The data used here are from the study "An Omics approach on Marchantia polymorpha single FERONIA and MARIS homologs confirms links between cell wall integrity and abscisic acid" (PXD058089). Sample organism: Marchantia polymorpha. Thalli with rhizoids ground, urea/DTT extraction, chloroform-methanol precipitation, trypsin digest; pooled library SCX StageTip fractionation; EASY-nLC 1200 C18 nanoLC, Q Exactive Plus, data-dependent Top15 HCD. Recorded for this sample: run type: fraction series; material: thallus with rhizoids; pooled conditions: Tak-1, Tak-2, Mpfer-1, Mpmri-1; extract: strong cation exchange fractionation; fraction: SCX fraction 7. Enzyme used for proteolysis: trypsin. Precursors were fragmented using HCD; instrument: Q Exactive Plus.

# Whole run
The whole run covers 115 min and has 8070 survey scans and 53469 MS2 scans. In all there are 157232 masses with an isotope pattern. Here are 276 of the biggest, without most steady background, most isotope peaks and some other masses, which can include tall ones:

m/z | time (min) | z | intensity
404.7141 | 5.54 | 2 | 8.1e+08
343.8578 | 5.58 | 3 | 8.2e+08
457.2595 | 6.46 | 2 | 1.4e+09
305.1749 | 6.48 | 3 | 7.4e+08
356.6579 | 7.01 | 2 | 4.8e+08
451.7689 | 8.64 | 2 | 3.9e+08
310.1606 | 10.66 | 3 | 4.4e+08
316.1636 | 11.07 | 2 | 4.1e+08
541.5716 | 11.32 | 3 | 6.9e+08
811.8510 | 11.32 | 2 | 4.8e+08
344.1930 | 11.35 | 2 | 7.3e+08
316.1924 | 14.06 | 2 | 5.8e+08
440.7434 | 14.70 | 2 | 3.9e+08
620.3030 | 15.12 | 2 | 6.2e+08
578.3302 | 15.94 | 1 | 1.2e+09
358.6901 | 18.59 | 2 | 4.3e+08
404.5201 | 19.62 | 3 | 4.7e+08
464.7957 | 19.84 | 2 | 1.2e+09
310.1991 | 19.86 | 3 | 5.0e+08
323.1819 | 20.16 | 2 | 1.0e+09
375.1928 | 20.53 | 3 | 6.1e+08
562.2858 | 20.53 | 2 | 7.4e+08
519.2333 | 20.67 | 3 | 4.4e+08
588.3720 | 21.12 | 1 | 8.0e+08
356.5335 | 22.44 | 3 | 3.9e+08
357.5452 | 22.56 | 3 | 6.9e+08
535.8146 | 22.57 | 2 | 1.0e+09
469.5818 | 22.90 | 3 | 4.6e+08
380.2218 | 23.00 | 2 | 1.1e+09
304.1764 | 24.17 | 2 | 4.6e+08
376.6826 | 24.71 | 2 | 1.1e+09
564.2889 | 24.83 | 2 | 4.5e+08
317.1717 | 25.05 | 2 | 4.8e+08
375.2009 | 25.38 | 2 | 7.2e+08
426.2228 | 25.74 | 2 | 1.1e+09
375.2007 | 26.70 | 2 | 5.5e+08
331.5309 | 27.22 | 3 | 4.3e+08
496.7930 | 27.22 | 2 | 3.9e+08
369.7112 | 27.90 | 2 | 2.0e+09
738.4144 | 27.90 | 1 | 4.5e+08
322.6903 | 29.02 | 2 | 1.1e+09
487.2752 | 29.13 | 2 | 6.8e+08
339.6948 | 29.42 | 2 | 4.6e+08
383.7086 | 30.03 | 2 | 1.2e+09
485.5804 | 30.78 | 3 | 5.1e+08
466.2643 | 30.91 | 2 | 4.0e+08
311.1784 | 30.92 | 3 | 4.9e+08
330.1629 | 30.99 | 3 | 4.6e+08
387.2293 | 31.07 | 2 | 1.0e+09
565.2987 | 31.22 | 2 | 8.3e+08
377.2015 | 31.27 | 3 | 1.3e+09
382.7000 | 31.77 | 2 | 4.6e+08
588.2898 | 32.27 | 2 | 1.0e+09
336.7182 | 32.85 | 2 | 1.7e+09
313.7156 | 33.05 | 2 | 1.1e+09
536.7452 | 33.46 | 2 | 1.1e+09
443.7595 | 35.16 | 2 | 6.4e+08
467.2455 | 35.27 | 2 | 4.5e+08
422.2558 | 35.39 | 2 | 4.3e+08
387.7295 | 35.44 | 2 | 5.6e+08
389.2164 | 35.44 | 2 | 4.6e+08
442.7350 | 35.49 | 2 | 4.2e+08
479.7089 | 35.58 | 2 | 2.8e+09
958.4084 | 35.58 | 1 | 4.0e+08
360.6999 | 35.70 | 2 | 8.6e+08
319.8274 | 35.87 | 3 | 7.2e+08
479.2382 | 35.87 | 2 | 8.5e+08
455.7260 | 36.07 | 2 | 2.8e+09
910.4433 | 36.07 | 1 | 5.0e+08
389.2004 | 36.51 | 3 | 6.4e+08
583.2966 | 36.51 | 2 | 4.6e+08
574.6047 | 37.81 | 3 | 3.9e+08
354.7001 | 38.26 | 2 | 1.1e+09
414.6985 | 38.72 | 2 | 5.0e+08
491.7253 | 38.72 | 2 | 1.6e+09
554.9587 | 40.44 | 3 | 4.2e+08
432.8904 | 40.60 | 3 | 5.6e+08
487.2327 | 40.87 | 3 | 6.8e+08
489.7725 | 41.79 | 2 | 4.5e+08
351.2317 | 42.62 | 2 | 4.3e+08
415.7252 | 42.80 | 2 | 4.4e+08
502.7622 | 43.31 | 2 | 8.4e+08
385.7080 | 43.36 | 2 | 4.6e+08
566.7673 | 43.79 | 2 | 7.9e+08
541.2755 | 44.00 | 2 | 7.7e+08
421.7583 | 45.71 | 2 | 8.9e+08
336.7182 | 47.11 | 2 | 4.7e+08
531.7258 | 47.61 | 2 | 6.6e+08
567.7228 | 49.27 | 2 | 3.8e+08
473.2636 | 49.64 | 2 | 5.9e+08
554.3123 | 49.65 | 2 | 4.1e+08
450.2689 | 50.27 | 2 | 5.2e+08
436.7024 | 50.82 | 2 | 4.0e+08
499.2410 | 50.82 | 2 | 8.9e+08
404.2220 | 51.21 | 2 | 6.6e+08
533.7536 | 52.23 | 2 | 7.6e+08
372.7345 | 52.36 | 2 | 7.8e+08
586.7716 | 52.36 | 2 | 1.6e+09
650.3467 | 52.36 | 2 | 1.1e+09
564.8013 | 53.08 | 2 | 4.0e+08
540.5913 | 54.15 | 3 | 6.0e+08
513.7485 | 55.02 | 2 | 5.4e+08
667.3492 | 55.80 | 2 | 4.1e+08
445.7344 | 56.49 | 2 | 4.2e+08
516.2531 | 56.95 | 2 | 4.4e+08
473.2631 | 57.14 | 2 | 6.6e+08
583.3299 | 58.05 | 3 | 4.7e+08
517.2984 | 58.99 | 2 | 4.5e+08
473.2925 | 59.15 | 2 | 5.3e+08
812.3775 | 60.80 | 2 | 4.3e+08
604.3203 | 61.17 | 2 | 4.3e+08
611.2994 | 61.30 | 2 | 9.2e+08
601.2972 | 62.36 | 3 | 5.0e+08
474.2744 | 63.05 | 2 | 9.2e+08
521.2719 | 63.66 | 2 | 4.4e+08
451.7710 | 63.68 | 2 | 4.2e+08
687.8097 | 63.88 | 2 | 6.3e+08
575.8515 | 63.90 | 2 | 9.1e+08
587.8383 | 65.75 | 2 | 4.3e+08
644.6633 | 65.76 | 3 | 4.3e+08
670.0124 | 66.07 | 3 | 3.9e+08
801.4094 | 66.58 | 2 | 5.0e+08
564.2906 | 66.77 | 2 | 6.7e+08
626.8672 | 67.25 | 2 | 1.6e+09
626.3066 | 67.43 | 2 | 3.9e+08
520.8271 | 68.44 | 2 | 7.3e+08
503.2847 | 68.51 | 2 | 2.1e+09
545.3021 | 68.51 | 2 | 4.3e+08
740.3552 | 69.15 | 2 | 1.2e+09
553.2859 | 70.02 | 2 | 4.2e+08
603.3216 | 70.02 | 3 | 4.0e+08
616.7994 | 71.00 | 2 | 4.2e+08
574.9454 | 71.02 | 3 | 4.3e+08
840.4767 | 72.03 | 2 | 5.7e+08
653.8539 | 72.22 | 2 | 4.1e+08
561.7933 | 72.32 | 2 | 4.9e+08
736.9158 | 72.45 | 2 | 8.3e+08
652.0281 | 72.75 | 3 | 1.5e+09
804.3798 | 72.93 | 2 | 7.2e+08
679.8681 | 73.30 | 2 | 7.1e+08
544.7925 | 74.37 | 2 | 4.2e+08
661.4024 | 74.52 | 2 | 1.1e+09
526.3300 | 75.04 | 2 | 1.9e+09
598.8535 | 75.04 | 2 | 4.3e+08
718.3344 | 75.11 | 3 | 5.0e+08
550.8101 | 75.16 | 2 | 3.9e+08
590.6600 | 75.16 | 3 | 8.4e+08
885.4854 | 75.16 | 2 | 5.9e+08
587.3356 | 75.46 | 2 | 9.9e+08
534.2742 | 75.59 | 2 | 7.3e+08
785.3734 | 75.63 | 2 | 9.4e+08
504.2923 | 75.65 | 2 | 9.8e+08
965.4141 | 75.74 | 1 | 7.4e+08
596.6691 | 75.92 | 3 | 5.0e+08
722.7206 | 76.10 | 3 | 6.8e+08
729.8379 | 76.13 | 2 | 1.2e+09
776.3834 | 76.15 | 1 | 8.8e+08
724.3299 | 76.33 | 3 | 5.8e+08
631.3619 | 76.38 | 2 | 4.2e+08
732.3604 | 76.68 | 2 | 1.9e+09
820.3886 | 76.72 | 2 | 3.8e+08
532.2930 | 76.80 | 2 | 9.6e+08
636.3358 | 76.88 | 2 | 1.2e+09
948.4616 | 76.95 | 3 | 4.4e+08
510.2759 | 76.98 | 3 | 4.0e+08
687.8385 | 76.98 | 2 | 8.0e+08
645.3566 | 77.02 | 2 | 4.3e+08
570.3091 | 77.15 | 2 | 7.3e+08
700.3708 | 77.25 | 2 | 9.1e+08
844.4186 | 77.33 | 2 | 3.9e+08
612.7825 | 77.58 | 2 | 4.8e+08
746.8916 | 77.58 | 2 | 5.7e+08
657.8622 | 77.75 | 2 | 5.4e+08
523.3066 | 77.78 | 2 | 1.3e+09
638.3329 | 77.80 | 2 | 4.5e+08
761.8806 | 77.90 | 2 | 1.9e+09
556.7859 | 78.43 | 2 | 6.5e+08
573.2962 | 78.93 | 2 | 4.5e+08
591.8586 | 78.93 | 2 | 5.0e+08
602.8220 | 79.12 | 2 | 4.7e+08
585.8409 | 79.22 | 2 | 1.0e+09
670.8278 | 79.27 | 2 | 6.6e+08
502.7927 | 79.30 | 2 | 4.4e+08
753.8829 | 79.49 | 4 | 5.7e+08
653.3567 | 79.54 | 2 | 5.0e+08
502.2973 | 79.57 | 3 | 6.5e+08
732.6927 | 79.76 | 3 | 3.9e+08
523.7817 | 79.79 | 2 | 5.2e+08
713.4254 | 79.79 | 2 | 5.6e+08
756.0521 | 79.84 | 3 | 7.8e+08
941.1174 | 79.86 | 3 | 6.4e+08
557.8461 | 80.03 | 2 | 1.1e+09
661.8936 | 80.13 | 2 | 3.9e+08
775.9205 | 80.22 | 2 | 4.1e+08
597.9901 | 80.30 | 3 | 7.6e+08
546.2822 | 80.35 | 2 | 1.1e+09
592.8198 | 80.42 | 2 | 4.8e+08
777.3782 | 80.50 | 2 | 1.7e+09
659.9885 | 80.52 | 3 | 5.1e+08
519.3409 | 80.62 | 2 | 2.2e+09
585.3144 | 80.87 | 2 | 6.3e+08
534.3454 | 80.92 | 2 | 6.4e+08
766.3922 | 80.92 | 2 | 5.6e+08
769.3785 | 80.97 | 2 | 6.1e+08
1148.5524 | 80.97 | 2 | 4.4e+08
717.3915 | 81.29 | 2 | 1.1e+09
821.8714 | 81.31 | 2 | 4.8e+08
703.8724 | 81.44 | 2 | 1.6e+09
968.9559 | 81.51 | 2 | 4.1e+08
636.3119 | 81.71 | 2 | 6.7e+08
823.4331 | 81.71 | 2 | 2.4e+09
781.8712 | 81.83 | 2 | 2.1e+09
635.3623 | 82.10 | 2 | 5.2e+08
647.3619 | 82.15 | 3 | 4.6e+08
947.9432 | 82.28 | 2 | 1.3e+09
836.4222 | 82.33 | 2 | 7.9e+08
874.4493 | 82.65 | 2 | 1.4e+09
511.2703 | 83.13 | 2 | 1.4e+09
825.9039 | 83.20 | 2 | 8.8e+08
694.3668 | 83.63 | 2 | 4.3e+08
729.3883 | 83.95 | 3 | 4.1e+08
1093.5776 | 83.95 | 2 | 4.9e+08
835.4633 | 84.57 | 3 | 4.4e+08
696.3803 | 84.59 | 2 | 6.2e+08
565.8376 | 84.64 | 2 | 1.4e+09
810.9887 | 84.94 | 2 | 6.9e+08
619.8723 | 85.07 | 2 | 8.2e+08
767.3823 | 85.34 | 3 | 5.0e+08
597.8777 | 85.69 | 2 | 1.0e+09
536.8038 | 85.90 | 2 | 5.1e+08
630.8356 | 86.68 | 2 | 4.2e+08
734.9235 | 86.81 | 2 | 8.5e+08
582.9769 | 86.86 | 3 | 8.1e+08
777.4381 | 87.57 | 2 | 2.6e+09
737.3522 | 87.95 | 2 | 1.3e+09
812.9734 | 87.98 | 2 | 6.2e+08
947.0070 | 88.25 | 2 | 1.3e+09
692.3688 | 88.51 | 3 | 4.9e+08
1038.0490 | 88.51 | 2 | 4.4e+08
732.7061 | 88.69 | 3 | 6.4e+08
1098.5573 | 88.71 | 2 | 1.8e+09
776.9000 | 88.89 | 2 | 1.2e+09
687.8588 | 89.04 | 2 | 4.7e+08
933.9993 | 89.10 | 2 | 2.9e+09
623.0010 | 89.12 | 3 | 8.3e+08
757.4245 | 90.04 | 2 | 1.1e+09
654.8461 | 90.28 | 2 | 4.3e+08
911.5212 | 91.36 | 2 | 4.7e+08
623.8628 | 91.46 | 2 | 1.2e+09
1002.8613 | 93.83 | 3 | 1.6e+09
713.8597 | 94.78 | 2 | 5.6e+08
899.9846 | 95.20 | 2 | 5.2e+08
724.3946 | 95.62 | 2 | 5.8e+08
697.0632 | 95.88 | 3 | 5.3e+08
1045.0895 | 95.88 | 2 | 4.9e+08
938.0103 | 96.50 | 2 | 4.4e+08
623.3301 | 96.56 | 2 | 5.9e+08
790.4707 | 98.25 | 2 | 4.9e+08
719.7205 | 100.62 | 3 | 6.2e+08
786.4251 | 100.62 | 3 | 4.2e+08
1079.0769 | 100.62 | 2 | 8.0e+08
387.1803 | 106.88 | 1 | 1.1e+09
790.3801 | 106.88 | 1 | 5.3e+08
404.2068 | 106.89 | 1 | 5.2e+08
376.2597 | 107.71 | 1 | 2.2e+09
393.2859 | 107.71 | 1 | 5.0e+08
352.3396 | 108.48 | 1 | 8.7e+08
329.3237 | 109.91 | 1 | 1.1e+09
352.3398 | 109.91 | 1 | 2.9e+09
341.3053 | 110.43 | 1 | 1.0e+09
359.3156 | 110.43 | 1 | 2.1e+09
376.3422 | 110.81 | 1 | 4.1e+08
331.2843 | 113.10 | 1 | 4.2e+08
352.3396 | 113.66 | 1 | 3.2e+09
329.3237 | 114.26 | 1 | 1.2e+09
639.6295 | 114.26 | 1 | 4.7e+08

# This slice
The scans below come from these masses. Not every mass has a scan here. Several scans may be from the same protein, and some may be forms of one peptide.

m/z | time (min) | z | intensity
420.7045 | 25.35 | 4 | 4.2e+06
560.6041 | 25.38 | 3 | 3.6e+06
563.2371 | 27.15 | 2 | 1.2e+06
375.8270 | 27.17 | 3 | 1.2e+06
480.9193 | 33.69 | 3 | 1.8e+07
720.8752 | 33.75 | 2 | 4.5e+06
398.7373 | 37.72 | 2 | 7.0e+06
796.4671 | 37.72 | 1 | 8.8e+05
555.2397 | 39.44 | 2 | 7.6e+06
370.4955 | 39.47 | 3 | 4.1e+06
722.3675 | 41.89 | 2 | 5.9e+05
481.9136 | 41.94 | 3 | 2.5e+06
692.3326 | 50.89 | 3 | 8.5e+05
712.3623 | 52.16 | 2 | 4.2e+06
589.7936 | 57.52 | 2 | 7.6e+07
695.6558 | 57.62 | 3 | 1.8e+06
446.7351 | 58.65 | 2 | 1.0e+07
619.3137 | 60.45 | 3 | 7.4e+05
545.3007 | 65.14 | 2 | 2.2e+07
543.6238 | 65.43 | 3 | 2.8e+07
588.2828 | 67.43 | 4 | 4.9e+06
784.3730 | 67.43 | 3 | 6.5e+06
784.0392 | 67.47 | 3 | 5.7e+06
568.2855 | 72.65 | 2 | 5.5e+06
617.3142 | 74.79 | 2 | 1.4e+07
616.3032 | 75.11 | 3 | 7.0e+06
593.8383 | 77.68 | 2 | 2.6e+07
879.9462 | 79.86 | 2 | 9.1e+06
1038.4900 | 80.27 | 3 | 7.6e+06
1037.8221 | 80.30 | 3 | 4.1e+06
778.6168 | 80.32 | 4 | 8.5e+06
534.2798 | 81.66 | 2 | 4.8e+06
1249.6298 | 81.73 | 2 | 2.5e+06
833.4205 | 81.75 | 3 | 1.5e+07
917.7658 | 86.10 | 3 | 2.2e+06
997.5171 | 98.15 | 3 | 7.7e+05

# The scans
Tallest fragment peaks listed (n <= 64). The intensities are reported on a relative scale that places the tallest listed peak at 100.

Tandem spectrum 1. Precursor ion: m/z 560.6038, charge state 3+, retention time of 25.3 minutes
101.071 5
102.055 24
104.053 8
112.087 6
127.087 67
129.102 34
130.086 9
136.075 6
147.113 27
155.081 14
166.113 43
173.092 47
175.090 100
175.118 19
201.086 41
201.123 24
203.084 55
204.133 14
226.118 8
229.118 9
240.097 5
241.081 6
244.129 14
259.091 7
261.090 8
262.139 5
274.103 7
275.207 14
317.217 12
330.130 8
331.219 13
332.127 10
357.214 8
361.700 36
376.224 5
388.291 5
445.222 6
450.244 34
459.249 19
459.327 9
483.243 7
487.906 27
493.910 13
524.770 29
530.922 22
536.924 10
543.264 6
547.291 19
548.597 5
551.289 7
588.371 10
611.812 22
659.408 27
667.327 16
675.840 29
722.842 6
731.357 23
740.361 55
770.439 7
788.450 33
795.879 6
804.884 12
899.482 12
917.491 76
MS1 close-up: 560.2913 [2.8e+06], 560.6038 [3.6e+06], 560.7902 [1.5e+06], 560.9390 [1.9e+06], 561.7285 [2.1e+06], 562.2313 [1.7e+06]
Explained peaks:
- Imm-Q, 101.071
- Imm-E, 102.055
- Imm-R-17, 112.087
- Imm-Y, 136.075
- y2^2, 166.113
- a2, 173.092
- y1, 175.118
- b2, 201.086
- b3, 330.130
- y2, 331.219
- y5^2, 361.700
- y7^2, 483.243
- y11^3, 493.910
- y12^3, 536.924
- y8^2, 547.291
- y9^2, 611.812
- y10-17^2, 667.327
- y10^2, 675.840
- y11-18^2, 731.357
- y11^2, 740.361
- y12-18^2, 795.879
- y12^2, 804.884
Top hit: AEEQEKQDYLDRR - near certain, 99%

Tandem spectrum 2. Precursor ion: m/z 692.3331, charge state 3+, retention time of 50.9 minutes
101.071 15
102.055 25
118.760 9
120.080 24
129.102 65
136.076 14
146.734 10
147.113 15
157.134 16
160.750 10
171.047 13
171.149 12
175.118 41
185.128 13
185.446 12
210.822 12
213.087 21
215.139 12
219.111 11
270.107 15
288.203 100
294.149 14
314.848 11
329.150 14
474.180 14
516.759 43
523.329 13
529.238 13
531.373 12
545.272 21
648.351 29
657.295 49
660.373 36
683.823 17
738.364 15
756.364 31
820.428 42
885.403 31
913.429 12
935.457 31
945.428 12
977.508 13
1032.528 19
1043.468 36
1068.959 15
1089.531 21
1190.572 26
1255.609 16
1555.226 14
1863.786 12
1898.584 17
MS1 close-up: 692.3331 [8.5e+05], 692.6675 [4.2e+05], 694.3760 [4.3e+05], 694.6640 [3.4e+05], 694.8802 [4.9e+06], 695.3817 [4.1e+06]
Explained peaks:
- Imm-Q, 101.071
- Imm-E, 102.055
- y1, 175.118
- PD internal, 213.087
- TL internal, 215.139
- GPD internal, 270.107
- y2, 288.203
- b5^2, 329.150
- y9^2, 516.759
- b4, 529.238
- y10^2, 545.272
- b5, 657.295
- b6-18, 738.364
- b6, 756.364
- y7, 820.428
- b7, 885.403
- y8, 935.457
- y9, 1032.528
- b9, 1043.468
- y10, 1089.531
- y11, 1190.572
Top hit: RENEQVETGPDC[Carbamidomethyl]GTLTIR - near certain, 99%

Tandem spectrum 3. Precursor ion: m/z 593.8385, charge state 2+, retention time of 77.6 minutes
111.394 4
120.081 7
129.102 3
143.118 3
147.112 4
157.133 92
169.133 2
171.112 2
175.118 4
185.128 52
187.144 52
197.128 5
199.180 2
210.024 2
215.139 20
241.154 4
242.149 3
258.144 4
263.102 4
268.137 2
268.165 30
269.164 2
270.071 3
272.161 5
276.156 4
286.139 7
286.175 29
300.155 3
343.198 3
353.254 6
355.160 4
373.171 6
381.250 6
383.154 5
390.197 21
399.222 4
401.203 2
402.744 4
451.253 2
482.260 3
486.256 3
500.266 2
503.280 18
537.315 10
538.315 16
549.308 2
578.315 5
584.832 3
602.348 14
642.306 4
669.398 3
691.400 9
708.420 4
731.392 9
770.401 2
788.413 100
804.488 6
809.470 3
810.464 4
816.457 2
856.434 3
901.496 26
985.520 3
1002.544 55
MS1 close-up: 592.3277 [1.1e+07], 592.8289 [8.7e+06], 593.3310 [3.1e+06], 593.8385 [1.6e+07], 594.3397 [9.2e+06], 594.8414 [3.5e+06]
Explained peaks:
- y1-18, 129.102
- LG-28 internal, 143.118
- y1, 147.112
- a2, 157.133
- LG internal, 171.112
- b2, 185.128
- IT-28 internal, 187.144
- IT-18 internal, 197.128
- IT internal, 215.139
- y2-18, 258.144
- b3-18, 268.165
- TLG internal, 272.161
- y2, 276.156
- GEV internal, 286.139
- b3, 286.175
- LGE internal, 300.155
- y3-17, 373.171
- b4-18, 381.250
- y3, 390.197
- LGEV internal, 399.222
- TLGE internal, 401.203
- y8^2, 451.253
- y4-17, 486.256
- y4, 503.280
- y10-18^2, 549.308
- p-18^2, 584.832
- y5, 602.348
- y6, 731.392
- y7-18, 770.401
- y7, 788.413
- y8, 901.496
- y9-17, 985.520
- y9, 1002.544
Top hit: AITLGEVLNEK - near certain, 99%

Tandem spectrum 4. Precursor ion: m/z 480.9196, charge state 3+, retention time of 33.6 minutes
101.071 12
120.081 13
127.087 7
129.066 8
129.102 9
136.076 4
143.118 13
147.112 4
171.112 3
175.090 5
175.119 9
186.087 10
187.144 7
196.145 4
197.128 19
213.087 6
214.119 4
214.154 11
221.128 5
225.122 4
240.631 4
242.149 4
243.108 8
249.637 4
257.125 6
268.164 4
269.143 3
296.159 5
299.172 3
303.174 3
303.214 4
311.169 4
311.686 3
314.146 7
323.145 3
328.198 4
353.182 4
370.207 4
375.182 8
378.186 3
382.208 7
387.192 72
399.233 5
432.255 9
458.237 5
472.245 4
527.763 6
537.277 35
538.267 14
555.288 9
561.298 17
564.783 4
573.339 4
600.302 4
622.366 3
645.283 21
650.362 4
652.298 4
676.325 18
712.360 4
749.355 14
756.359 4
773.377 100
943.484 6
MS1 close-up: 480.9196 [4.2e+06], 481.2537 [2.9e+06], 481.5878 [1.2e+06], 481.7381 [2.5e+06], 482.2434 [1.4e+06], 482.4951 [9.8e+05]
Explained peaks:
- a1, 101.071
- AG internal, 129.066
- y1-18, 129.102
- GI-28 internal, 143.118
- y1, 147.112
- GI internal, 171.112
- GQ internal, 186.087
- PD internal, 213.087
- a2, 214.154
- b2-17, 225.122
- b2, 242.149
- GQG internal, 243.108
- AGQ internal, 257.125
- GIP internal, 268.164
- b3-17, 296.159
- QGI internal, 299.172
- y2, 303.214
- AGQG internal, 314.146
- b4-17, 353.182
- b4, 370.207
- y6-18^2, 378.186
- y6^2, 387.192
- y3, 432.255
- y8^2, 472.245
- y9-17^2, 527.763
- b6-18, 537.277
- b6, 555.288
- y4, 561.298
- y10^2, 564.783
- y11^2, 600.302
- b7-18, 650.362
- y5, 676.325
- y6, 773.377
- y8, 943.484
Top hit: QLAGQGIPDEERK - near certain, 99%

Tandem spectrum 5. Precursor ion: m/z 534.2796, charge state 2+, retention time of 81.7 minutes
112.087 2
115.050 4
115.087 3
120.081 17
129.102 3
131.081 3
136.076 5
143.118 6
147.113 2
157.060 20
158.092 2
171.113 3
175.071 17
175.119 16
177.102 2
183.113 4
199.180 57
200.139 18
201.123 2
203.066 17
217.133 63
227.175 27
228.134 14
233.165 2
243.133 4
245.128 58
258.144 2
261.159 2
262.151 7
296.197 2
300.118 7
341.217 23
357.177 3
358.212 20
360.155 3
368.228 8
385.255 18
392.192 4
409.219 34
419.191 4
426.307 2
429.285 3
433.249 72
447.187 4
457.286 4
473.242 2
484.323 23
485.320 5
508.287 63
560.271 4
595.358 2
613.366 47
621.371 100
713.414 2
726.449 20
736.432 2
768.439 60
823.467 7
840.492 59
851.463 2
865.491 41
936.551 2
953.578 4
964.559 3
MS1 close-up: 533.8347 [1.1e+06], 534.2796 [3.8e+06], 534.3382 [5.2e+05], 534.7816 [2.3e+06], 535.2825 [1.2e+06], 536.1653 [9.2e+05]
Explained peaks:
- Imm-R-17, 112.087
- Imm-F, 120.081
- y1-17, 158.092
- a2, 175.071
- y1, 175.119
- b2, 203.066
- PF-28 internal, 217.133
- FL-28 internal, 233.165
- PF internal, 245.128
- FL internal, 261.159
- y2, 262.151
- b3, 300.118
- PFL internal, 358.212
- DPF internal, 360.155
- y3-17, 392.192
- y3, 409.219
- a4, 419.191
- y7^2, 433.249
- b4, 447.187
- y4, 508.287
- b5, 560.271
- y5, 621.371
- y6, 768.439
- y7, 865.491
Top hit: SDPFLVFSR - near certain, 99%
Looks chimeric with: LLNIEVPLR (2+), giving b2 227.175, b3 341.217, y3 385.255, y4 484.323, y5 613.366, y6 726.449, y7 840.492, y8 953.578

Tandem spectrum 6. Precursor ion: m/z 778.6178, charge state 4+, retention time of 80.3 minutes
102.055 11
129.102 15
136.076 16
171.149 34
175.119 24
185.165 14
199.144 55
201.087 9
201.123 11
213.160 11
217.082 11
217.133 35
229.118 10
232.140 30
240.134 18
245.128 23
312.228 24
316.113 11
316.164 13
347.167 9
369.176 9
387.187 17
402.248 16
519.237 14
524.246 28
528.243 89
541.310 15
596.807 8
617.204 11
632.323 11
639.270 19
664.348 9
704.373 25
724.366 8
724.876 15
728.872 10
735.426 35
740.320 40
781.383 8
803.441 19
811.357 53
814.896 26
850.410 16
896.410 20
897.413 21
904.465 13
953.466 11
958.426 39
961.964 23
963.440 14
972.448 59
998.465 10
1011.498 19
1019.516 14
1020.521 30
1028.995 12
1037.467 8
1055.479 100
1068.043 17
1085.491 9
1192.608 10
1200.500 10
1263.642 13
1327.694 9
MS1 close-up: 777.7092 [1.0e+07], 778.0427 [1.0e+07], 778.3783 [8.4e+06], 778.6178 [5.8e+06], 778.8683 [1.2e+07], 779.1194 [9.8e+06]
Explained peaks:
- a1, 102.055
- Imm-Y, 136.076
- y1, 175.119
- IV-28 internal, 185.165
- AE internal, 201.087
- VE-28 internal, 201.123
- IV internal, 213.160
- TD internal, 217.082
- PF-28 internal, 217.133
- VE internal, 229.118
- b2-18, 240.134
- PF internal, 245.128
- DAE internal, 316.113
- PFA internal, 316.164
- b3-18, 369.176
- b3, 387.187
- y9-18^2, 519.237
- y4, 524.246
- y9^2, 528.243
- y5, 639.270
- b11^2, 664.348
- b12^2, 728.872
- y6, 740.320
- y7, 811.357
- b14^2, 814.896
- b15^2, 850.410
- y8, 958.426
- b17-18^2, 963.440
- b17^2, 972.448
- b18^2, 1028.995
- y9-18, 1037.467
- y9, 1055.479
- b11, 1327.694
Top hit: EKEPLKEC[Carbamidomethyl]TIVEGDAEDLPFATDYADR - near certain, 99%

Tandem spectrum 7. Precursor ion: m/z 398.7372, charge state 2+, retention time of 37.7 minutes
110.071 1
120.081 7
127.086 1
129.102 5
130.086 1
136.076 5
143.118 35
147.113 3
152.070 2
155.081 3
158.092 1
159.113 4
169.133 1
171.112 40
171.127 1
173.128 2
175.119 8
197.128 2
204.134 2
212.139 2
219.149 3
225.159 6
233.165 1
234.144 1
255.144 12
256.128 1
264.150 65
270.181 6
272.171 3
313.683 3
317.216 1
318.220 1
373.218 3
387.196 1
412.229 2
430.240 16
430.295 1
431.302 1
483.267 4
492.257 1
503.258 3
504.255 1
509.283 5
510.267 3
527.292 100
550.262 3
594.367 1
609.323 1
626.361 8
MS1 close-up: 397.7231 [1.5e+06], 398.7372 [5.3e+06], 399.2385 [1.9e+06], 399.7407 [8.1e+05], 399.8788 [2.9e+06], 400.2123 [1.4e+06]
Explained peaks:
- PG-28 internal, 127.086
- a2, 143.118
- PG internal, 155.081
- y1-17, 158.092
- VP-28 internal, 169.133
- b2, 171.112
- y1, 175.119
- VP internal, 197.128
- y2-17, 255.144
- PGT internal, 256.128
- y5^2, 264.150
- b3, 270.181
- y2, 272.171
- y6^2, 313.683
- y3, 373.218
- y4-18, 412.229
- y4, 430.240
- y5-18, 509.283
- y5-17, 510.267
- y5, 527.292
- y6, 626.361
Top hit: GIVPGTPR - near certain, 99%

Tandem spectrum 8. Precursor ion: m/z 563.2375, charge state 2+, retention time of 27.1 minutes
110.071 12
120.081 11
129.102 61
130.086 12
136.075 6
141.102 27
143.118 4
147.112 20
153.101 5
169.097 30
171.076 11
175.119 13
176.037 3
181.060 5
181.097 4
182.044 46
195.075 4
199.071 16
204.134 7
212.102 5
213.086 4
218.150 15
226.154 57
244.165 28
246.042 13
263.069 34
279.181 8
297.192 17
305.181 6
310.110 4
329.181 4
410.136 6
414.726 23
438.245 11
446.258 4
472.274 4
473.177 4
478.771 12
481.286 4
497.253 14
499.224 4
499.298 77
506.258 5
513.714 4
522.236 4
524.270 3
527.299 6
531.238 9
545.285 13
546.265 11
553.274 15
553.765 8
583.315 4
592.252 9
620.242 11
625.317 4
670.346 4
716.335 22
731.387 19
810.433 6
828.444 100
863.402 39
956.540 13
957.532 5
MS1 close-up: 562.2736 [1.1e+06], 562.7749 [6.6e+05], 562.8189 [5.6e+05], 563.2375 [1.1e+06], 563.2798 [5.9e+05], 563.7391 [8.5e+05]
Explained peaks:
- Imm-H, 110.071
- Imm-F, 120.081
- y1-18, 129.102
- y1-17, 130.086
- Imm-Y, 136.075
- y1, 147.112
- b2-64, 199.071
- y2-18, 226.154
- y2, 244.165
- b2, 263.069
- b3, 410.136
- y4, 438.245
- YDGH internal, 473.177
- p-64^2, 531.238
- y5, 553.274
- y6, 716.335
- y7, 863.402
Top hit: DM[Oxidation]FYDGHPK - near certain, 99%
Looks chimeric with: APKPPSEITGK (2+), giving b2 169.097, y2 204.134, b3 297.192, y3 305.181, y7 731.387, y8 828.444, y9 956.540

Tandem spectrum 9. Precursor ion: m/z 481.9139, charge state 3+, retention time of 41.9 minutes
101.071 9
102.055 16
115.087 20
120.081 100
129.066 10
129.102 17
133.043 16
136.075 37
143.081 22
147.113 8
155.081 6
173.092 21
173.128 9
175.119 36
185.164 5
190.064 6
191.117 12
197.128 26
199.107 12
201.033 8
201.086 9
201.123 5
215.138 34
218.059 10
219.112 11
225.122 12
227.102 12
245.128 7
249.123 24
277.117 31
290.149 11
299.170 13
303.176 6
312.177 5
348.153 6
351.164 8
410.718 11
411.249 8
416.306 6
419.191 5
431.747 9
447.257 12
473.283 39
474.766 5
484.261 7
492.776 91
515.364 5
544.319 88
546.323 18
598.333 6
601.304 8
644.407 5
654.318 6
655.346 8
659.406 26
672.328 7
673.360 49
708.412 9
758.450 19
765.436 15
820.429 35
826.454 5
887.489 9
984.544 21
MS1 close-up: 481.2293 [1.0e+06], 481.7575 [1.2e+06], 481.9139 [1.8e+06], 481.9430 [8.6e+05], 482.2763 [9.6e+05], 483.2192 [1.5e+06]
Explained peaks:
- a1, 102.055
- Imm-C(cam), 133.043
- y1, 175.119
- a2, 215.138
- b2-18, 225.122
- y8-17^2, 484.261
- y8^2, 492.776
- y4, 515.364
- y10^2, 601.304
- y5, 644.407
- y6, 758.450
- y7, 887.489
- y8, 984.544
Top hit: EIGC[Carbamidomethyl]PENEVIKR - near certain, 99%
Looks chimeric with: AAFEAGLQR (2+), giving b2 143.081, b3 290.149, y2 303.176, b4 419.191, y4 473.283, y5 544.319, y6 673.360, y7 820.429

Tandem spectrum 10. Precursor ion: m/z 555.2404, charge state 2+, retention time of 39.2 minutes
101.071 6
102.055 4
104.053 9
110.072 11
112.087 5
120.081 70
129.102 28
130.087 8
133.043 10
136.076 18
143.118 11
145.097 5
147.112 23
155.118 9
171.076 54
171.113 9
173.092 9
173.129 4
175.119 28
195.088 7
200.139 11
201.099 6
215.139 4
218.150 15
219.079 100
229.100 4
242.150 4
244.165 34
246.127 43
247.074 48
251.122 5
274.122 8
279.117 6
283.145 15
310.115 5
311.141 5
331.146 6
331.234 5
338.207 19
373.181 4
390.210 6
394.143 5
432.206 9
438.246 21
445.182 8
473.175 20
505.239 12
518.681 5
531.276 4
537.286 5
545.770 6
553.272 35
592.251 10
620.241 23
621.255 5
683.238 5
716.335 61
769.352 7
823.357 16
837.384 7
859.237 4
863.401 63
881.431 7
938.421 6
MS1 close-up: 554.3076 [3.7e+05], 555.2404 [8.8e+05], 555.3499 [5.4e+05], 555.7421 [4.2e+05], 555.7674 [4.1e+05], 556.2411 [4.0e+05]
Relative to scan 8, this peptide measures about 15.99 Da lighter. The peaks in common include scan 8's y1, y2, y4, y5, y6 and y7. Shifted by that mass: that scan's b2 to 247.074, b3 to 394.143.
Explained peaks:
- Imm-M, 104.053
- Imm-H, 110.072
- Imm-F, 120.081
- y1-18, 129.102
- y1-17, 130.087
- Imm-Y, 136.076
- y1, 147.112
- GH internal, 195.088
- a2, 219.079
- y2, 244.165
- b2, 247.074
- MF-28 internal, 251.122
- MF internal, 279.117
- FY-28 internal, 283.145
- DGH internal, 310.115
- FY internal, 311.141
- b3, 394.143
- y7^2, 432.206
- y4, 438.246
- YDGH internal, 473.175
- y5, 553.272
- y6, 716.335
- y7, 863.401
Top hit: DMFYDGHPK - near certain, 99%

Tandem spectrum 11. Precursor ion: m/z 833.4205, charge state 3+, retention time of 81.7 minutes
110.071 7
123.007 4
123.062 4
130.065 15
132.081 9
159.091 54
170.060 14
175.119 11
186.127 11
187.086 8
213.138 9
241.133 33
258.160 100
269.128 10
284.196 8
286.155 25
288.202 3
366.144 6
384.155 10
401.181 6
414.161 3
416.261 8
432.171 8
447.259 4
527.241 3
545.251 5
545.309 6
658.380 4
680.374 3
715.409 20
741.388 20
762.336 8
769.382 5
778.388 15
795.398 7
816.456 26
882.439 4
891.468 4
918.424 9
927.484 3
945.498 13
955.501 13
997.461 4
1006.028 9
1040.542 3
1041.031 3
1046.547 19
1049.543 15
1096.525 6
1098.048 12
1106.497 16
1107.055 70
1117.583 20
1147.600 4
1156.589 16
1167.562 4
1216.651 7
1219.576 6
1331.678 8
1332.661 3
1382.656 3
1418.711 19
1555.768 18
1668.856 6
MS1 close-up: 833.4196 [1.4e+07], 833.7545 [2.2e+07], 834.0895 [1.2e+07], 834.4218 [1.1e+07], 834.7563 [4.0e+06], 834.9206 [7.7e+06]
Explained peaks:
- Imm-H, 110.071
- Imm-W, 159.091
- y1, 175.119
- a2, 258.160
- b2, 286.155
- y2, 288.202
- b3, 401.181
- y3, 416.261
- y4, 545.309
- y6, 715.409
- y14-18^2, 769.382
- y14^2, 778.388
- y7, 816.456
- y16^2, 891.468
- y8-18, 927.484
- y8, 945.498
- y18^2, 955.501
- y19^2, 1006.028
- y20-18^2, 1040.542
- y20-17^2, 1041.031
- y9, 1046.547
- y20^2, 1049.543
- y21-18^2, 1098.048
- y21^2, 1107.055
- y10, 1117.583
- y22^2, 1156.589
- y11, 1216.651
- y12, 1331.678
- y13, 1418.711
- y14, 1555.768
- y15, 1668.856
Top hit: WVDSTGAIIHSDVATETGLEQIR - near certain, 99%

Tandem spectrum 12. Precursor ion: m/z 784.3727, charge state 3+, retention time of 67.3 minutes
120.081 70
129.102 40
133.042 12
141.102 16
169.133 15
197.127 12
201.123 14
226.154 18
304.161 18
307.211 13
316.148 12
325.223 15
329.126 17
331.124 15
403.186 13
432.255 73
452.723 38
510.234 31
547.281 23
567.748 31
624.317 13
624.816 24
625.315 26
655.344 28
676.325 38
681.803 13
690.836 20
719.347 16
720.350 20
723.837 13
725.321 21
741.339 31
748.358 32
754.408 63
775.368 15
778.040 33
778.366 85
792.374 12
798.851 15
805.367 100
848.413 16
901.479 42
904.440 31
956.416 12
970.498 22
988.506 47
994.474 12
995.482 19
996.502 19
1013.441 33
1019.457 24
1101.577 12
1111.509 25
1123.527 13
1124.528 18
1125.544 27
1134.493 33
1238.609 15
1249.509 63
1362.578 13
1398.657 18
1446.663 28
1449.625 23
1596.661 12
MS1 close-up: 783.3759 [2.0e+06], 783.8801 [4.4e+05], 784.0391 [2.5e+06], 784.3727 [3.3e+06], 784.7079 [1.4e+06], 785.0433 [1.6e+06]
Explained peaks:
- Imm-F, 120.081
- PV-28 internal, 169.133
- PV internal, 197.127
- SL internal, 201.123
- b2, 226.154
- y2, 304.161
- b3-18, 307.211
- TDV internal, 316.148
- b3, 325.223
- NTD internal, 331.124
- y6^2, 403.186
- y3, 432.255
- y7^2, 452.723
- y8^2, 510.234
- y4, 547.281
- y9^2, 567.748
- b6, 655.344
- y5, 676.325
- y11^2, 681.803
- b13^2, 723.837
- y12^2, 725.321
- y19^3, 741.339
- b7, 754.408
- p-18^3, 778.040
- p-17^3, 778.366
- y13^2, 798.851
- y6, 805.367
- b8, 901.479
- y7, 904.440
- y16^2, 956.416
- b9-18, 970.498
- b9, 988.506
- y17^2, 1013.441
- y8, 1019.457
- b10, 1101.577
- y19^2, 1111.509
- y9, 1134.493
- y10, 1249.509
- y11, 1362.578
- b13, 1446.663
- y12, 1449.625
Top hit: KPVNTDVFSLDDDVEEDKRE with an M+1 precursor - near certain, 99%

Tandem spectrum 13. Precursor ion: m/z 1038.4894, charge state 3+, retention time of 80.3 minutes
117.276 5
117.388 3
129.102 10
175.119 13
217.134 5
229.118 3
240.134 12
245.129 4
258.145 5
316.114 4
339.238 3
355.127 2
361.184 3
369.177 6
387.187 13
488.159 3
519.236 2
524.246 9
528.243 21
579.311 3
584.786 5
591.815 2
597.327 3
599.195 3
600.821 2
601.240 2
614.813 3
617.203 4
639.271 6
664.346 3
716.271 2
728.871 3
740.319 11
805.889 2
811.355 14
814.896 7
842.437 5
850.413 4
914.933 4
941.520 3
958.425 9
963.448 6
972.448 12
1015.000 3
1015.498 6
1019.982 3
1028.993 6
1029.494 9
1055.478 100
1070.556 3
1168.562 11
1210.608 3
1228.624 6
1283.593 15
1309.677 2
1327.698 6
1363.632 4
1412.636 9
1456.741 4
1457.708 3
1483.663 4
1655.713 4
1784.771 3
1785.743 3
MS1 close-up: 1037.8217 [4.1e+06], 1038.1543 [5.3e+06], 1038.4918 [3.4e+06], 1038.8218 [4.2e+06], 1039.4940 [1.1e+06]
Explained peaks:
- y1, 175.119
- PF-28 internal, 217.134
- VE internal, 229.118
- b2-18, 240.134
- PF internal, 245.129
- b2, 258.145
- DAE internal, 316.114
- PLK internal, 339.238
- y3, 361.184
- b3-18, 369.177
- b3, 387.187
- y9-18^2, 519.236
- y4, 524.246
- y9^2, 528.243
- b5-18, 579.311
- y10^2, 584.786
- b5, 597.327
- b10^2, 614.813
- y5, 639.271
- b11^2, 664.346
- b12^2, 728.871
- y6, 740.319
- b14-18^2, 805.889
- y7, 811.355
- b14^2, 814.896
- b15^2, 850.413
- b16^2, 914.933
- y8, 958.425
- b17-18^2, 963.448
- b17^2, 972.448
- b18-18^2, 1019.982
- b18^2, 1028.993
- b18^2 isotope, 1029.494
- y9, 1055.478
- y10, 1168.562
- b10-18, 1210.608
- b10, 1228.624
- y11, 1283.593
- b11-18, 1309.677
- b11, 1327.698
- y12, 1412.636
- b12, 1456.741
- y13, 1483.663
- y15, 1655.713
- y16, 1784.771
Top hit: EKEPLKEC[Carbamidomethyl]TIVEGDAEDLPFATDYADR with an M+2 precursor - near certain, 99%

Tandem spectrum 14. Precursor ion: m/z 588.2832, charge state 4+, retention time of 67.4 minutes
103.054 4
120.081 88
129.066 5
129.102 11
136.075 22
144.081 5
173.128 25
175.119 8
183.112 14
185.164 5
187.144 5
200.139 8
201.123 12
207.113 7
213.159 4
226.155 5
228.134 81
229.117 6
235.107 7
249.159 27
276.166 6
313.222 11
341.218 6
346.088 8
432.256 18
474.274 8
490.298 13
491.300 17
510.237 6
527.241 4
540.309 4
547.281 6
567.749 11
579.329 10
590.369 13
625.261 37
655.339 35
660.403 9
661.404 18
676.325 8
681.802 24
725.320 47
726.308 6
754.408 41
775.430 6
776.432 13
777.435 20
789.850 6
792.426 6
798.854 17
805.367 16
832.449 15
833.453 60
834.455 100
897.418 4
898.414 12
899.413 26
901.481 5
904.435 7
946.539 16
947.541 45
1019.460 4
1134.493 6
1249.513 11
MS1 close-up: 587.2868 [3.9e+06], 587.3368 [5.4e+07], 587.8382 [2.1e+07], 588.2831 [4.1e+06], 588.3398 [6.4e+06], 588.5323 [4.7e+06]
Explained peaks:
- Imm-F, 120.081
- b2, 226.155
- DDD internal, 346.088
- y3, 432.256
- y8^2, 510.237
- b5, 540.309
- y4, 547.281
- y9^2, 567.749
- y10^2, 625.261
- b6, 655.339
- y5, 676.325
- y11^2, 681.802
- y12^2, 725.320
- b7, 754.408
- y13-18^2, 789.850
- y13^2, 798.854
- y6, 805.367
- b8, 901.481
- y7, 904.435
- y8, 1019.460
- y9, 1134.493
- y10, 1249.513
Top hit: KPVNTDVFSLDDDVEEDKRE - near certain, 99%
Looks chimeric with: AGVLGDAVTITR (2+), giving b2 129.066, y1 175.119, b3 228.134, y2 276.166, b4 341.218, y4 490.298, y6 660.403, y7 775.430, y8 832.449

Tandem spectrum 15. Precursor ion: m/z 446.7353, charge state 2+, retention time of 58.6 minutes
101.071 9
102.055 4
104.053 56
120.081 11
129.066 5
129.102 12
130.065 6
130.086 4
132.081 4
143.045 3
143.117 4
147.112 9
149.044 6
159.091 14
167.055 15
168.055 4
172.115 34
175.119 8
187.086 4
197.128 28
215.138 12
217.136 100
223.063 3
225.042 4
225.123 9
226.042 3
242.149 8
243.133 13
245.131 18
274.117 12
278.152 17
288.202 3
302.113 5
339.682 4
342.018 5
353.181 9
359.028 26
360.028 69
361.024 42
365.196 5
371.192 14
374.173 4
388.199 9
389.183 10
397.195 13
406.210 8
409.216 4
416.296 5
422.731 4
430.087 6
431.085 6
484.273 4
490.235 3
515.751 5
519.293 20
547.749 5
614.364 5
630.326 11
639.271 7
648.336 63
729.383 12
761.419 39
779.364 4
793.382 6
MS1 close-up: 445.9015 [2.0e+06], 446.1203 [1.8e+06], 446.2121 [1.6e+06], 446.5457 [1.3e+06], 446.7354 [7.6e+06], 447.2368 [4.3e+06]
Explained peaks:
- Imm-Q, 101.071
- Imm-E, 102.055
- Imm-M, 104.053
- y1-18, 129.102
- y1-17, 130.086
- y1, 147.112
- LE-28 internal, 215.138
- a2, 217.136
- LE-18 internal, 225.123
- LQ internal, 242.149
- LE internal, 243.133
- b2, 245.131
- y2, 278.152
- ELQ-18 internal, 353.181
- ELQ internal, 371.192
- b3, 374.173
- y3-18, 388.199
- y3-17, 389.183
- y3, 406.210
- LELQ internal, 484.273
- y4, 519.293
- y5-18, 630.326
- y5, 648.336
- y6, 761.419
Top hit: MLELQMK - near certain, 99%

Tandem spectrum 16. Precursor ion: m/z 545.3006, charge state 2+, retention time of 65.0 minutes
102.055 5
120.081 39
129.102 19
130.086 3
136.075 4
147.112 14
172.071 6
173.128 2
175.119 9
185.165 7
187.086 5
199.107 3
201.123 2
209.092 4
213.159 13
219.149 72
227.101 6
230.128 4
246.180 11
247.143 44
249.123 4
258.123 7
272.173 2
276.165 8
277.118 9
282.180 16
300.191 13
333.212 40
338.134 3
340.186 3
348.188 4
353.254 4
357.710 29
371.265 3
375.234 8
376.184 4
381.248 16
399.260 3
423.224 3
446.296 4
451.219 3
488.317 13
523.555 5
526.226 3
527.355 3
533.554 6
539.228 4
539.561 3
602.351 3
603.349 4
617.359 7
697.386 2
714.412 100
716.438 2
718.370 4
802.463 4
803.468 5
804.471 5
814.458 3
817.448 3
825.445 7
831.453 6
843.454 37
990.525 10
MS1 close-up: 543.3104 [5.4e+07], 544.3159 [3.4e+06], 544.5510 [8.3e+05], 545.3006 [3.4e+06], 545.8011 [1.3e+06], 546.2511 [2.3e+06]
Explained peaks:
- Imm-E, 102.055
- Imm-F, 120.081
- VT-28 internal, 173.128
- y1, 175.119
- LV-28 internal, 185.165
- EP-28 internal, 199.107
- VT internal, 201.123
- EP-18 internal, 209.092
- LV internal, 213.159
- a2, 219.149
- EP internal, 227.101
- b2, 247.143
- FE-28 internal, 249.123
- y2, 276.165
- FE internal, 277.118
- PEL internal, 340.186
- a3, 348.188
- y6^2, 357.710
- y3, 375.234
- b3, 376.184
- y4, 488.317
- y5, 617.359
- y6-17, 697.386
- y6, 714.412
- y7-18, 825.445
- y7, 843.454
- y8, 990.525
Top hit: VFEPELVTR - near certain, 99%

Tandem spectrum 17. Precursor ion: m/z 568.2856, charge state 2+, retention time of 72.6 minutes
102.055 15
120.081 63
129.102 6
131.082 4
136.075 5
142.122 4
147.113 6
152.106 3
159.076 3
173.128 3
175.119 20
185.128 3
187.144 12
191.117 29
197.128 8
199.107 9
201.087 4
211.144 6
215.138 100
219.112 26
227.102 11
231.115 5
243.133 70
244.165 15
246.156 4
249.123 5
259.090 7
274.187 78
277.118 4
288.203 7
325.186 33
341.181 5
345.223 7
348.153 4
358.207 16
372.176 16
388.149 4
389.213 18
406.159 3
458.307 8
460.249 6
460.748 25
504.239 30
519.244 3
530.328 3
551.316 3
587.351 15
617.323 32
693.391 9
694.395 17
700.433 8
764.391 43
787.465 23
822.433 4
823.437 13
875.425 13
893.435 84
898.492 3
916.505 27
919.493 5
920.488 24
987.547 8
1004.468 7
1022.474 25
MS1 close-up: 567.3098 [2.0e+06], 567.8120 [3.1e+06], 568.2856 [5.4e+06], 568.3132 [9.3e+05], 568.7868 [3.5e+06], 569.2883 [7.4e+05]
Explained peaks:
- Imm-E, 102.055
- Imm-F, 120.081
- y1, 175.119
- a2, 215.138
- b2, 243.133
- EF-28 internal, 249.123
- EE internal, 259.090
- y2, 274.187
- EF internal, 277.118
- b3, 372.176
- EEF-18 internal, 388.149
- y3, 389.213
- EEF internal, 406.159
- y4, 504.239
- b4, 519.244
- y5, 617.323
- y6, 764.391
- y7-18, 875.425
- y7, 893.435
- y8-18, 1004.468
- y8, 1022.474
Top hit: LEEFLDDVR - near certain, 99%
Looks chimeric with: FAESLEIVAR (2+), giving b2 219.112, y2 246.156, y3 345.223, b3 348.153, y4 458.307, y5 587.351, y6 700.433, y7 787.465, y8 916.505, y9 987.547

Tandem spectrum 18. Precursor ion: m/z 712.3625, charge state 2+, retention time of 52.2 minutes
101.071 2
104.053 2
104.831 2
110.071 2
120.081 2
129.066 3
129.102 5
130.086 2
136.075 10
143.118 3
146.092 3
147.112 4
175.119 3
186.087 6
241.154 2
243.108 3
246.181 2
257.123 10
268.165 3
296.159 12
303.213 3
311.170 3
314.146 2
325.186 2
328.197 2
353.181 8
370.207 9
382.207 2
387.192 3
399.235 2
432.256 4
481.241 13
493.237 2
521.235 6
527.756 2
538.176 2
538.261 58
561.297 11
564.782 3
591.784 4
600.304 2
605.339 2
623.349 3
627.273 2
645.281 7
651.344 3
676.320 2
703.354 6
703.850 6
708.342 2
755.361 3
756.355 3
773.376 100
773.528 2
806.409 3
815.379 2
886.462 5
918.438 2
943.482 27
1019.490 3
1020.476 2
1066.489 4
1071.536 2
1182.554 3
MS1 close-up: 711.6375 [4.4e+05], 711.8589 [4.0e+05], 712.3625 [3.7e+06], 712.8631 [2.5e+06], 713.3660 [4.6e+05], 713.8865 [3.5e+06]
Compared with scan 4, this peptide measures about 17.03 Da lighter. Shared peaks include that scan's y3, y4, y5, y6, y6^2, y8, y10^2 and y11^2. Shifted by that mass: scan 4's b4 to 353.181, b6 to 538.261.
Explained peaks:
- Imm-Q, 101.071
- AG internal, 129.066
- y1-18, 129.102
- y1-17, 130.086
- y1, 147.112
- GQ internal, 186.087
- GQG internal, 243.108
- AGQ internal, 257.123
- a3, 268.165
- b3, 296.159
- y2, 303.213
- AGQG internal, 314.146
- a4, 325.186
- b4, 353.181
- LAGQ internal, 370.207
- y6^2, 387.192
- y3, 432.256
- b5, 481.241
- b6-17, 521.235
- y9-17^2, 527.756
- b6, 538.261
- y4, 561.297
- y10^2, 564.782
- y11-17^2, 591.784
- y11^2, 600.304
- a7, 623.349
- PDEER internal, 627.273
- b7, 651.344
- y5, 676.320
- p-18^2, 703.354
- p-17^2, 703.850
- y6-18, 755.361
- y6-17, 756.355
- y6, 773.376
- y7, 886.462
- y8, 943.482
- y9, 1071.536
Top hit: [Gln->pyro-Glu]-QLAGQGIPDEERK - near certain, 99%

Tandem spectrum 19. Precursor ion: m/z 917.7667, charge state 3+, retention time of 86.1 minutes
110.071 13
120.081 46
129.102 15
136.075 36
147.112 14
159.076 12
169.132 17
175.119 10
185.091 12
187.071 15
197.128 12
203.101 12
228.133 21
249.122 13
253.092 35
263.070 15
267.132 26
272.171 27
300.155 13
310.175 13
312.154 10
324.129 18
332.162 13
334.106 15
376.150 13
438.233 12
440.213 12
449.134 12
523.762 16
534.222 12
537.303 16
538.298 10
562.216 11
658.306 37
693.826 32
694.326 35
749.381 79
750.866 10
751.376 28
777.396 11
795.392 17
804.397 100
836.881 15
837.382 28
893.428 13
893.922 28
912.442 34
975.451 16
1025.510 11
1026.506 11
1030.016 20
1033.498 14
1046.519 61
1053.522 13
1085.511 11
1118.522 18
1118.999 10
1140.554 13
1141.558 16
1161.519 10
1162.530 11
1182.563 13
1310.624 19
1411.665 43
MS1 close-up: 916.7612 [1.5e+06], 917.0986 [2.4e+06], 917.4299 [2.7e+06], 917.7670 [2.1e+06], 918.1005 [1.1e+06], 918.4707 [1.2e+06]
Explained peaks: nothing assigned
Top hit: not identified

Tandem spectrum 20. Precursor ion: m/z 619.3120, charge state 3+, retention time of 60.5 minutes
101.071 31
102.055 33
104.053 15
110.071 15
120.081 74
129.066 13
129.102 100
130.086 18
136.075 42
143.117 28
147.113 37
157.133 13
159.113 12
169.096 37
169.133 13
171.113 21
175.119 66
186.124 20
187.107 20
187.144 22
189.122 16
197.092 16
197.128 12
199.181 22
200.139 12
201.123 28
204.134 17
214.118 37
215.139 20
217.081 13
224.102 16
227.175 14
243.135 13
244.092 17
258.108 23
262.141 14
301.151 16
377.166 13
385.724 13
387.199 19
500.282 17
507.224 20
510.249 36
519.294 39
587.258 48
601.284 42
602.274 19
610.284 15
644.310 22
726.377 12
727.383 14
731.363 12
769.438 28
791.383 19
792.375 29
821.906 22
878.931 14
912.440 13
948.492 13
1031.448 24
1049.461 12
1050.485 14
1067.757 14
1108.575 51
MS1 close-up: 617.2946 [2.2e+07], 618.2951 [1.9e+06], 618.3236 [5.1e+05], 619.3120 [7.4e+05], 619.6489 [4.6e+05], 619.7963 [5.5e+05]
Explained peaks:
- Imm-E, 102.055
- Imm-M, 104.053
- Imm-F, 120.081
- y1-18, 129.102
- y1-17, 130.086
- Imm-Y, 136.075
- y1, 147.113
- a2, 186.124
- y2-17, 187.107
- b2-17, 197.092
- y2, 204.134
- b2, 214.118
- b3, 301.151
- y5, 519.294
- b11-17^2, 610.284
- y15^2, 821.906
- y16^2, 878.931
- y8, 912.440
- y10, 1108.575
Top hit: VNSSTMKPVYETPAFGK - near certain, 99%

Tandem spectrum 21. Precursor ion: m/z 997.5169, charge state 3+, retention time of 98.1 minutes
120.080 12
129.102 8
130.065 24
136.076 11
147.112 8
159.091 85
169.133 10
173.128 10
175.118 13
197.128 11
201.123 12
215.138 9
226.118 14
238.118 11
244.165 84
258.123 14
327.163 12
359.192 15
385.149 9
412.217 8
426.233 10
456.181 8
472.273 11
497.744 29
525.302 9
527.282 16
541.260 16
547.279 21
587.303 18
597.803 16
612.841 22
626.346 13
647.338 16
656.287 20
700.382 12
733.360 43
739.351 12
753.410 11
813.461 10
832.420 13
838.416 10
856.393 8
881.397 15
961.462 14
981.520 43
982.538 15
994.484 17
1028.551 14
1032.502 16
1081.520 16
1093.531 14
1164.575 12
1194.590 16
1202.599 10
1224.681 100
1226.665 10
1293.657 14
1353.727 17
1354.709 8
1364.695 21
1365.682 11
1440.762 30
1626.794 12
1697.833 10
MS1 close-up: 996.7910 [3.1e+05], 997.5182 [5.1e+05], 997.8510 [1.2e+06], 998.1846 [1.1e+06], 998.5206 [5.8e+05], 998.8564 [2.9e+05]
Explained peaks:
- y1-18, 129.102
- y1, 147.112
- Imm-W, 159.091
- PV-28 internal, 169.133
- a2, 173.128
- PV internal, 197.128
- b2, 201.123
- PQ internal, 226.118
- y2, 244.165
- AW internal, 258.123
- PSAA internal, 327.163
- y3, 359.192
- PVSQ internal, 412.217
- PSAAV internal, 426.233
- y4, 472.273
- PVSQI internal, 525.302
- b6, 527.282
- PSAAVD internal, 541.260
- y5, 587.303
- y11^2, 612.841
- b7, 626.346
- y6, 700.382
- y7, 813.461
- b9, 856.393
- y9, 1028.551
- b11, 1081.520
- b12, 1194.590
- y11, 1224.681
- b13, 1293.657
- y12, 1353.727
- b14, 1364.695
- y13, 1440.762
- y15, 1697.833
Top hit: VTPSAAVDDPQLVAWSEPVSQILDLDPK - near certain, 99%

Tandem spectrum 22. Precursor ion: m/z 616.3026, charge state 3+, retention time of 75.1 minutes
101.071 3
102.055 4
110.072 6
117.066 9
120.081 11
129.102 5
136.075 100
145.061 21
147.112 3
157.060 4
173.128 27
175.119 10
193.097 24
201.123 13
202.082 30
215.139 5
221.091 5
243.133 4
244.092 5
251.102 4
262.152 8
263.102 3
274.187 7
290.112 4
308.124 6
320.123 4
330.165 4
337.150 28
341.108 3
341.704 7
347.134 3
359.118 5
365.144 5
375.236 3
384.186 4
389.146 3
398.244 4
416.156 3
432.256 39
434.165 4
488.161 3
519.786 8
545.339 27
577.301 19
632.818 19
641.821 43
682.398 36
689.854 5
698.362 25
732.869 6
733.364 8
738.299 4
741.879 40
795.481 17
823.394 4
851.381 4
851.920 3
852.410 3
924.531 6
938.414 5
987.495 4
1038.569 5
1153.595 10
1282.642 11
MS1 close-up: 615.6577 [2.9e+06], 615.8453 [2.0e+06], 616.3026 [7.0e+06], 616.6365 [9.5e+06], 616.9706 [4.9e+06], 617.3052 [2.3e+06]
Explained peaks:
- Imm-E, 102.055
- Imm-H, 110.072
- a2, 117.066
- Imm-Y, 136.075
- b2, 145.061
- SI-28 internal, 173.128
- y1, 175.119
- GY-28 internal, 193.097
- SI internal, 201.123
- b3, 202.082
- IE-28 internal, 215.139
- GY internal, 221.091
- IE internal, 243.133
- NE internal, 244.092
- YS internal, 251.102
- y2, 262.152
- GYS-18 internal, 290.112
- GYS internal, 308.124
- SIE internal, 330.165
- a4, 337.150
- EDN-18 internal, 341.108
- y6^2, 341.704
- b4-18, 347.134
- EDN internal, 359.118
- b4, 365.144
- y3, 375.236
- y7^2, 398.244
- y4, 432.256
- b5-18, 434.165
- EDNE internal, 488.161
- y9^2, 519.786
- y5, 545.339
- y10^2, 577.301
- y11-18^2, 632.818
- y11^2, 641.821
- y6, 682.398
- y12-17^2, 689.854
- y12^2, 698.362
- y13-18^2, 732.869
- y13-17^2, 733.364
- y13^2, 741.879
- y7, 795.481
- y15^2, 851.920
- y8, 924.531
- y9, 1038.569
- y10, 1153.595
- y11, 1282.642
Top hit: SGGYSIEDNELHIGLSR - near certain, 99%

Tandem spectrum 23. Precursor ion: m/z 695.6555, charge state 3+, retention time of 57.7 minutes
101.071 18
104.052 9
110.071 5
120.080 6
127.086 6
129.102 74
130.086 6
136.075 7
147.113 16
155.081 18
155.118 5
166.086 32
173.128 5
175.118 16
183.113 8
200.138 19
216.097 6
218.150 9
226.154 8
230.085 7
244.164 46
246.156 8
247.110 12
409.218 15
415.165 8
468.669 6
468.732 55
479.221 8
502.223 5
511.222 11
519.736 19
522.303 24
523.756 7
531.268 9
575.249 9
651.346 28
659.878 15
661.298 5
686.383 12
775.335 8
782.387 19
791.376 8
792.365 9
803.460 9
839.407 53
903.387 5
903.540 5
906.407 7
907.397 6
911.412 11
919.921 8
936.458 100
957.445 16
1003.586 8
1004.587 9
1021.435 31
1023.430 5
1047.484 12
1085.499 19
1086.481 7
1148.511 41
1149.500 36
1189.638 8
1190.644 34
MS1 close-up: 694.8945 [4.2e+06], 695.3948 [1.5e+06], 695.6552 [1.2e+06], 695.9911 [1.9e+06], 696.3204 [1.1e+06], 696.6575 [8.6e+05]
Explained peaks:
- Imm-Q, 101.071
- Imm-M, 104.052
- PG-28 internal, 127.086
- Imm-Y, 136.075
- PG internal, 155.081
- y1, 175.118
- b2-64, 183.113
- y2, 246.156
- b2, 247.110
- y3, 409.218
- PGME internal, 415.165
- y8^2, 468.732
- b8-18^2, 502.223
- b8^2, 511.222
- y4, 522.303
- y9-18^2, 523.756
- b4, 531.268
- b9^2, 575.249
- y5, 651.346
- y6, 782.387
- b6, 791.376
- y7, 839.407
- b7, 906.407
- y15^2, 919.921
- y8, 936.458
- b8-64, 957.445
- b8, 1021.435
- y9-17, 1047.484
- b9-64, 1085.499
- b9, 1149.500
Top hit: VM[Oxidation]QRPYDDQPGMEIYAR - near certain, 99%

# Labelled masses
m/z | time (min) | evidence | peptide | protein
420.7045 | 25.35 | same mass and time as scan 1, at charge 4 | AEEQEKQDYLDRR | FAD-binding PCMH-type domain-containing protein (A0AAF6AVC5)
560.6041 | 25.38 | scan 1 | AEEQEKQDYLDRR | FAD-binding PCMH-type domain-containing protein (A0AAF6AVC5)
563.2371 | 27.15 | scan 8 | DM[Oxidation]FYDGHPK | Selenoprotein O (A0A176VSA8)
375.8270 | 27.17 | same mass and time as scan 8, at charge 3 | DM[Oxidation]FYDGHPK | Selenoprotein O (A0A176VSA8)
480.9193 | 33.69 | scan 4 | QLAGQGIPDEERK | Selenoprotein O (A0A176VSA8)
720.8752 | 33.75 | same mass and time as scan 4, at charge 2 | QLAGQGIPDEERK | Selenoprotein O (A0A176VSA8)
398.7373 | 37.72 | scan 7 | GIVPGTPR | C2 domain-containing protein (A0A176W2E8)
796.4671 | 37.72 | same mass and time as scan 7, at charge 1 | GIVPGTPR | C2 domain-containing protein (A0A176W2E8)
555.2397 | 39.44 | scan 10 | DMFYDGHPK | Selenoprotein O (A0A176VSA8)
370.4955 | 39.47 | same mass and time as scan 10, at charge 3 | DMFYDGHPK | Selenoprotein O (A0A176VSA8)
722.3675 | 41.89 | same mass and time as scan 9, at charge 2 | EIGC[Carbamidomethyl]PENEVIKR | GOST seven transmembrane domain-containing protein (A0AAF6AQS4)
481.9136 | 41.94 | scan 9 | EIGC[Carbamidomethyl]PENEVIKR | GOST seven transmembrane domain-containing protein (A0AAF6AQS4)
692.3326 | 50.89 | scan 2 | RENEQVETGPDC[Carbamidomethyl]GTLTIR | C2 domain-containing protein (A0A176W2E8)
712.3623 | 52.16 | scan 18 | [Gln->pyro-Glu]-QLAGQGIPDEERK | Selenoprotein O (A0A176VSA8)
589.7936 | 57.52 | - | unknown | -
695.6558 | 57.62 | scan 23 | VM[Oxidation]QRPYDDQPGMEIYAR | Selenoprotein O (A0A176VSA8)
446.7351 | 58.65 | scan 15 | MLELQMK | FAD-binding PCMH-type domain-containing protein (A0AAF6AVC5)
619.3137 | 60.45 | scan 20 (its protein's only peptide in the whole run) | VNSSTMKPVYETPAFGK | rhamnogalacturonan endolyase (A0A176VNZ0) (rests on one peptide)
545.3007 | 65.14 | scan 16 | VFEPELVTR | FAD-binding PCMH-type domain-containing protein (A0AAF6AVC5)
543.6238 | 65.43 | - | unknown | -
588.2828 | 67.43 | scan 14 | KPVNTDVFSLDDDVEEDKRE | GOST seven transmembrane domain-containing protein (A0AAF6AQS4)
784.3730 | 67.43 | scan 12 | KPVNTDVFSLDDDVEEDKRE with an M+1 precursor | GOST seven transmembrane domain-containing protein (A0AAF6AQS4)
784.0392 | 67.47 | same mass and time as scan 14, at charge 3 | KPVNTDVFSLDDDVEEDKRE | GOST seven transmembrane domain-containing protein (A0AAF6AQS4)
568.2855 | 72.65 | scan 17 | LEEFLDDVR | FAD-binding PCMH-type domain-containing protein (A0AAF6AVC5)
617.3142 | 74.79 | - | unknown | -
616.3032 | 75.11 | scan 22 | SGGYSIEDNELHIGLSR | FAD-binding PCMH-type domain-containing protein (A0AAF6AVC5)
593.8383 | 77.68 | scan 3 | AITLGEVLNEK | Selenoprotein O (A0A176VSA8)
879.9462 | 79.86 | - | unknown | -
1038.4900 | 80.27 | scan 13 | EKEPLKEC[Carbamidomethyl]TIVEGDAEDLPFATDYADR with an M+2 precursor | MPBQ/MBSQ family SAM-binding methyltransferase profile domain-containing protein (A0A176WL72)
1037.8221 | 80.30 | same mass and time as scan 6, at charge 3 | EKEPLKEC[Carbamidomethyl]TIVEGDAEDLPFATDYADR | MPBQ/MBSQ family SAM-binding methyltransferase profile domain-containing protein (A0A176WL72)
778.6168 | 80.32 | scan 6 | EKEPLKEC[Carbamidomethyl]TIVEGDAEDLPFATDYADR | MPBQ/MBSQ family SAM-binding methyltransferase profile domain-containing protein (A0A176WL72)
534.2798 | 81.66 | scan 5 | SDPFLVFSR | C2 domain-containing protein (A0A176W2E8)
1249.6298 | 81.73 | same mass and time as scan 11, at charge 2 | WVDSTGAIIHSDVATETGLEQIR | FAD-binding PCMH-type domain-containing protein (A0AAF6AVC5)
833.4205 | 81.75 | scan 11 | WVDSTGAIIHSDVATETGLEQIR | FAD-binding PCMH-type domain-containing protein (A0AAF6AVC5)
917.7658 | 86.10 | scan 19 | unknown | -
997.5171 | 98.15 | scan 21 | VTPSAAVDDPQLVAWSEPVSQILDLDPK | Selenoprotein O (A0A176VSA8)

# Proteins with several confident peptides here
- Scans 1, 11, 15, 16, 17 and 22: 6 peptides of FAD-binding PCMH-type domain-containing protein (Mp_1g28790, A0AAF6AVC5). These scans cover residues 77-99, 270-295, 300-312, 417-423 and 429-437 of its 501 residues.
- Scans 2, 5 and 7: 3 peptides of C2 domain-containing protein (AXG93_4332s1260, A0A176W2E8). These scans cover residues 164-181, 210-218 and 573-580 of its 587 residues.
- Scans 3, 4, 8, 10, 18, 21 and 23: 5 peptides of Selenoprotein O (AXG93_4776s1120, A0A176VSA8). These scans cover residues 165-192, 236-246, 308-316, 592-604 and 642-658 of its 676 residues.
- Scans 9, 12 and 14: 2 peptides of GOST seven transmembrane domain-containing protein (Mp_1g16300, A0AAF6AQS4). These scans cover residues 129-140 and 502-521 of its 521 residues.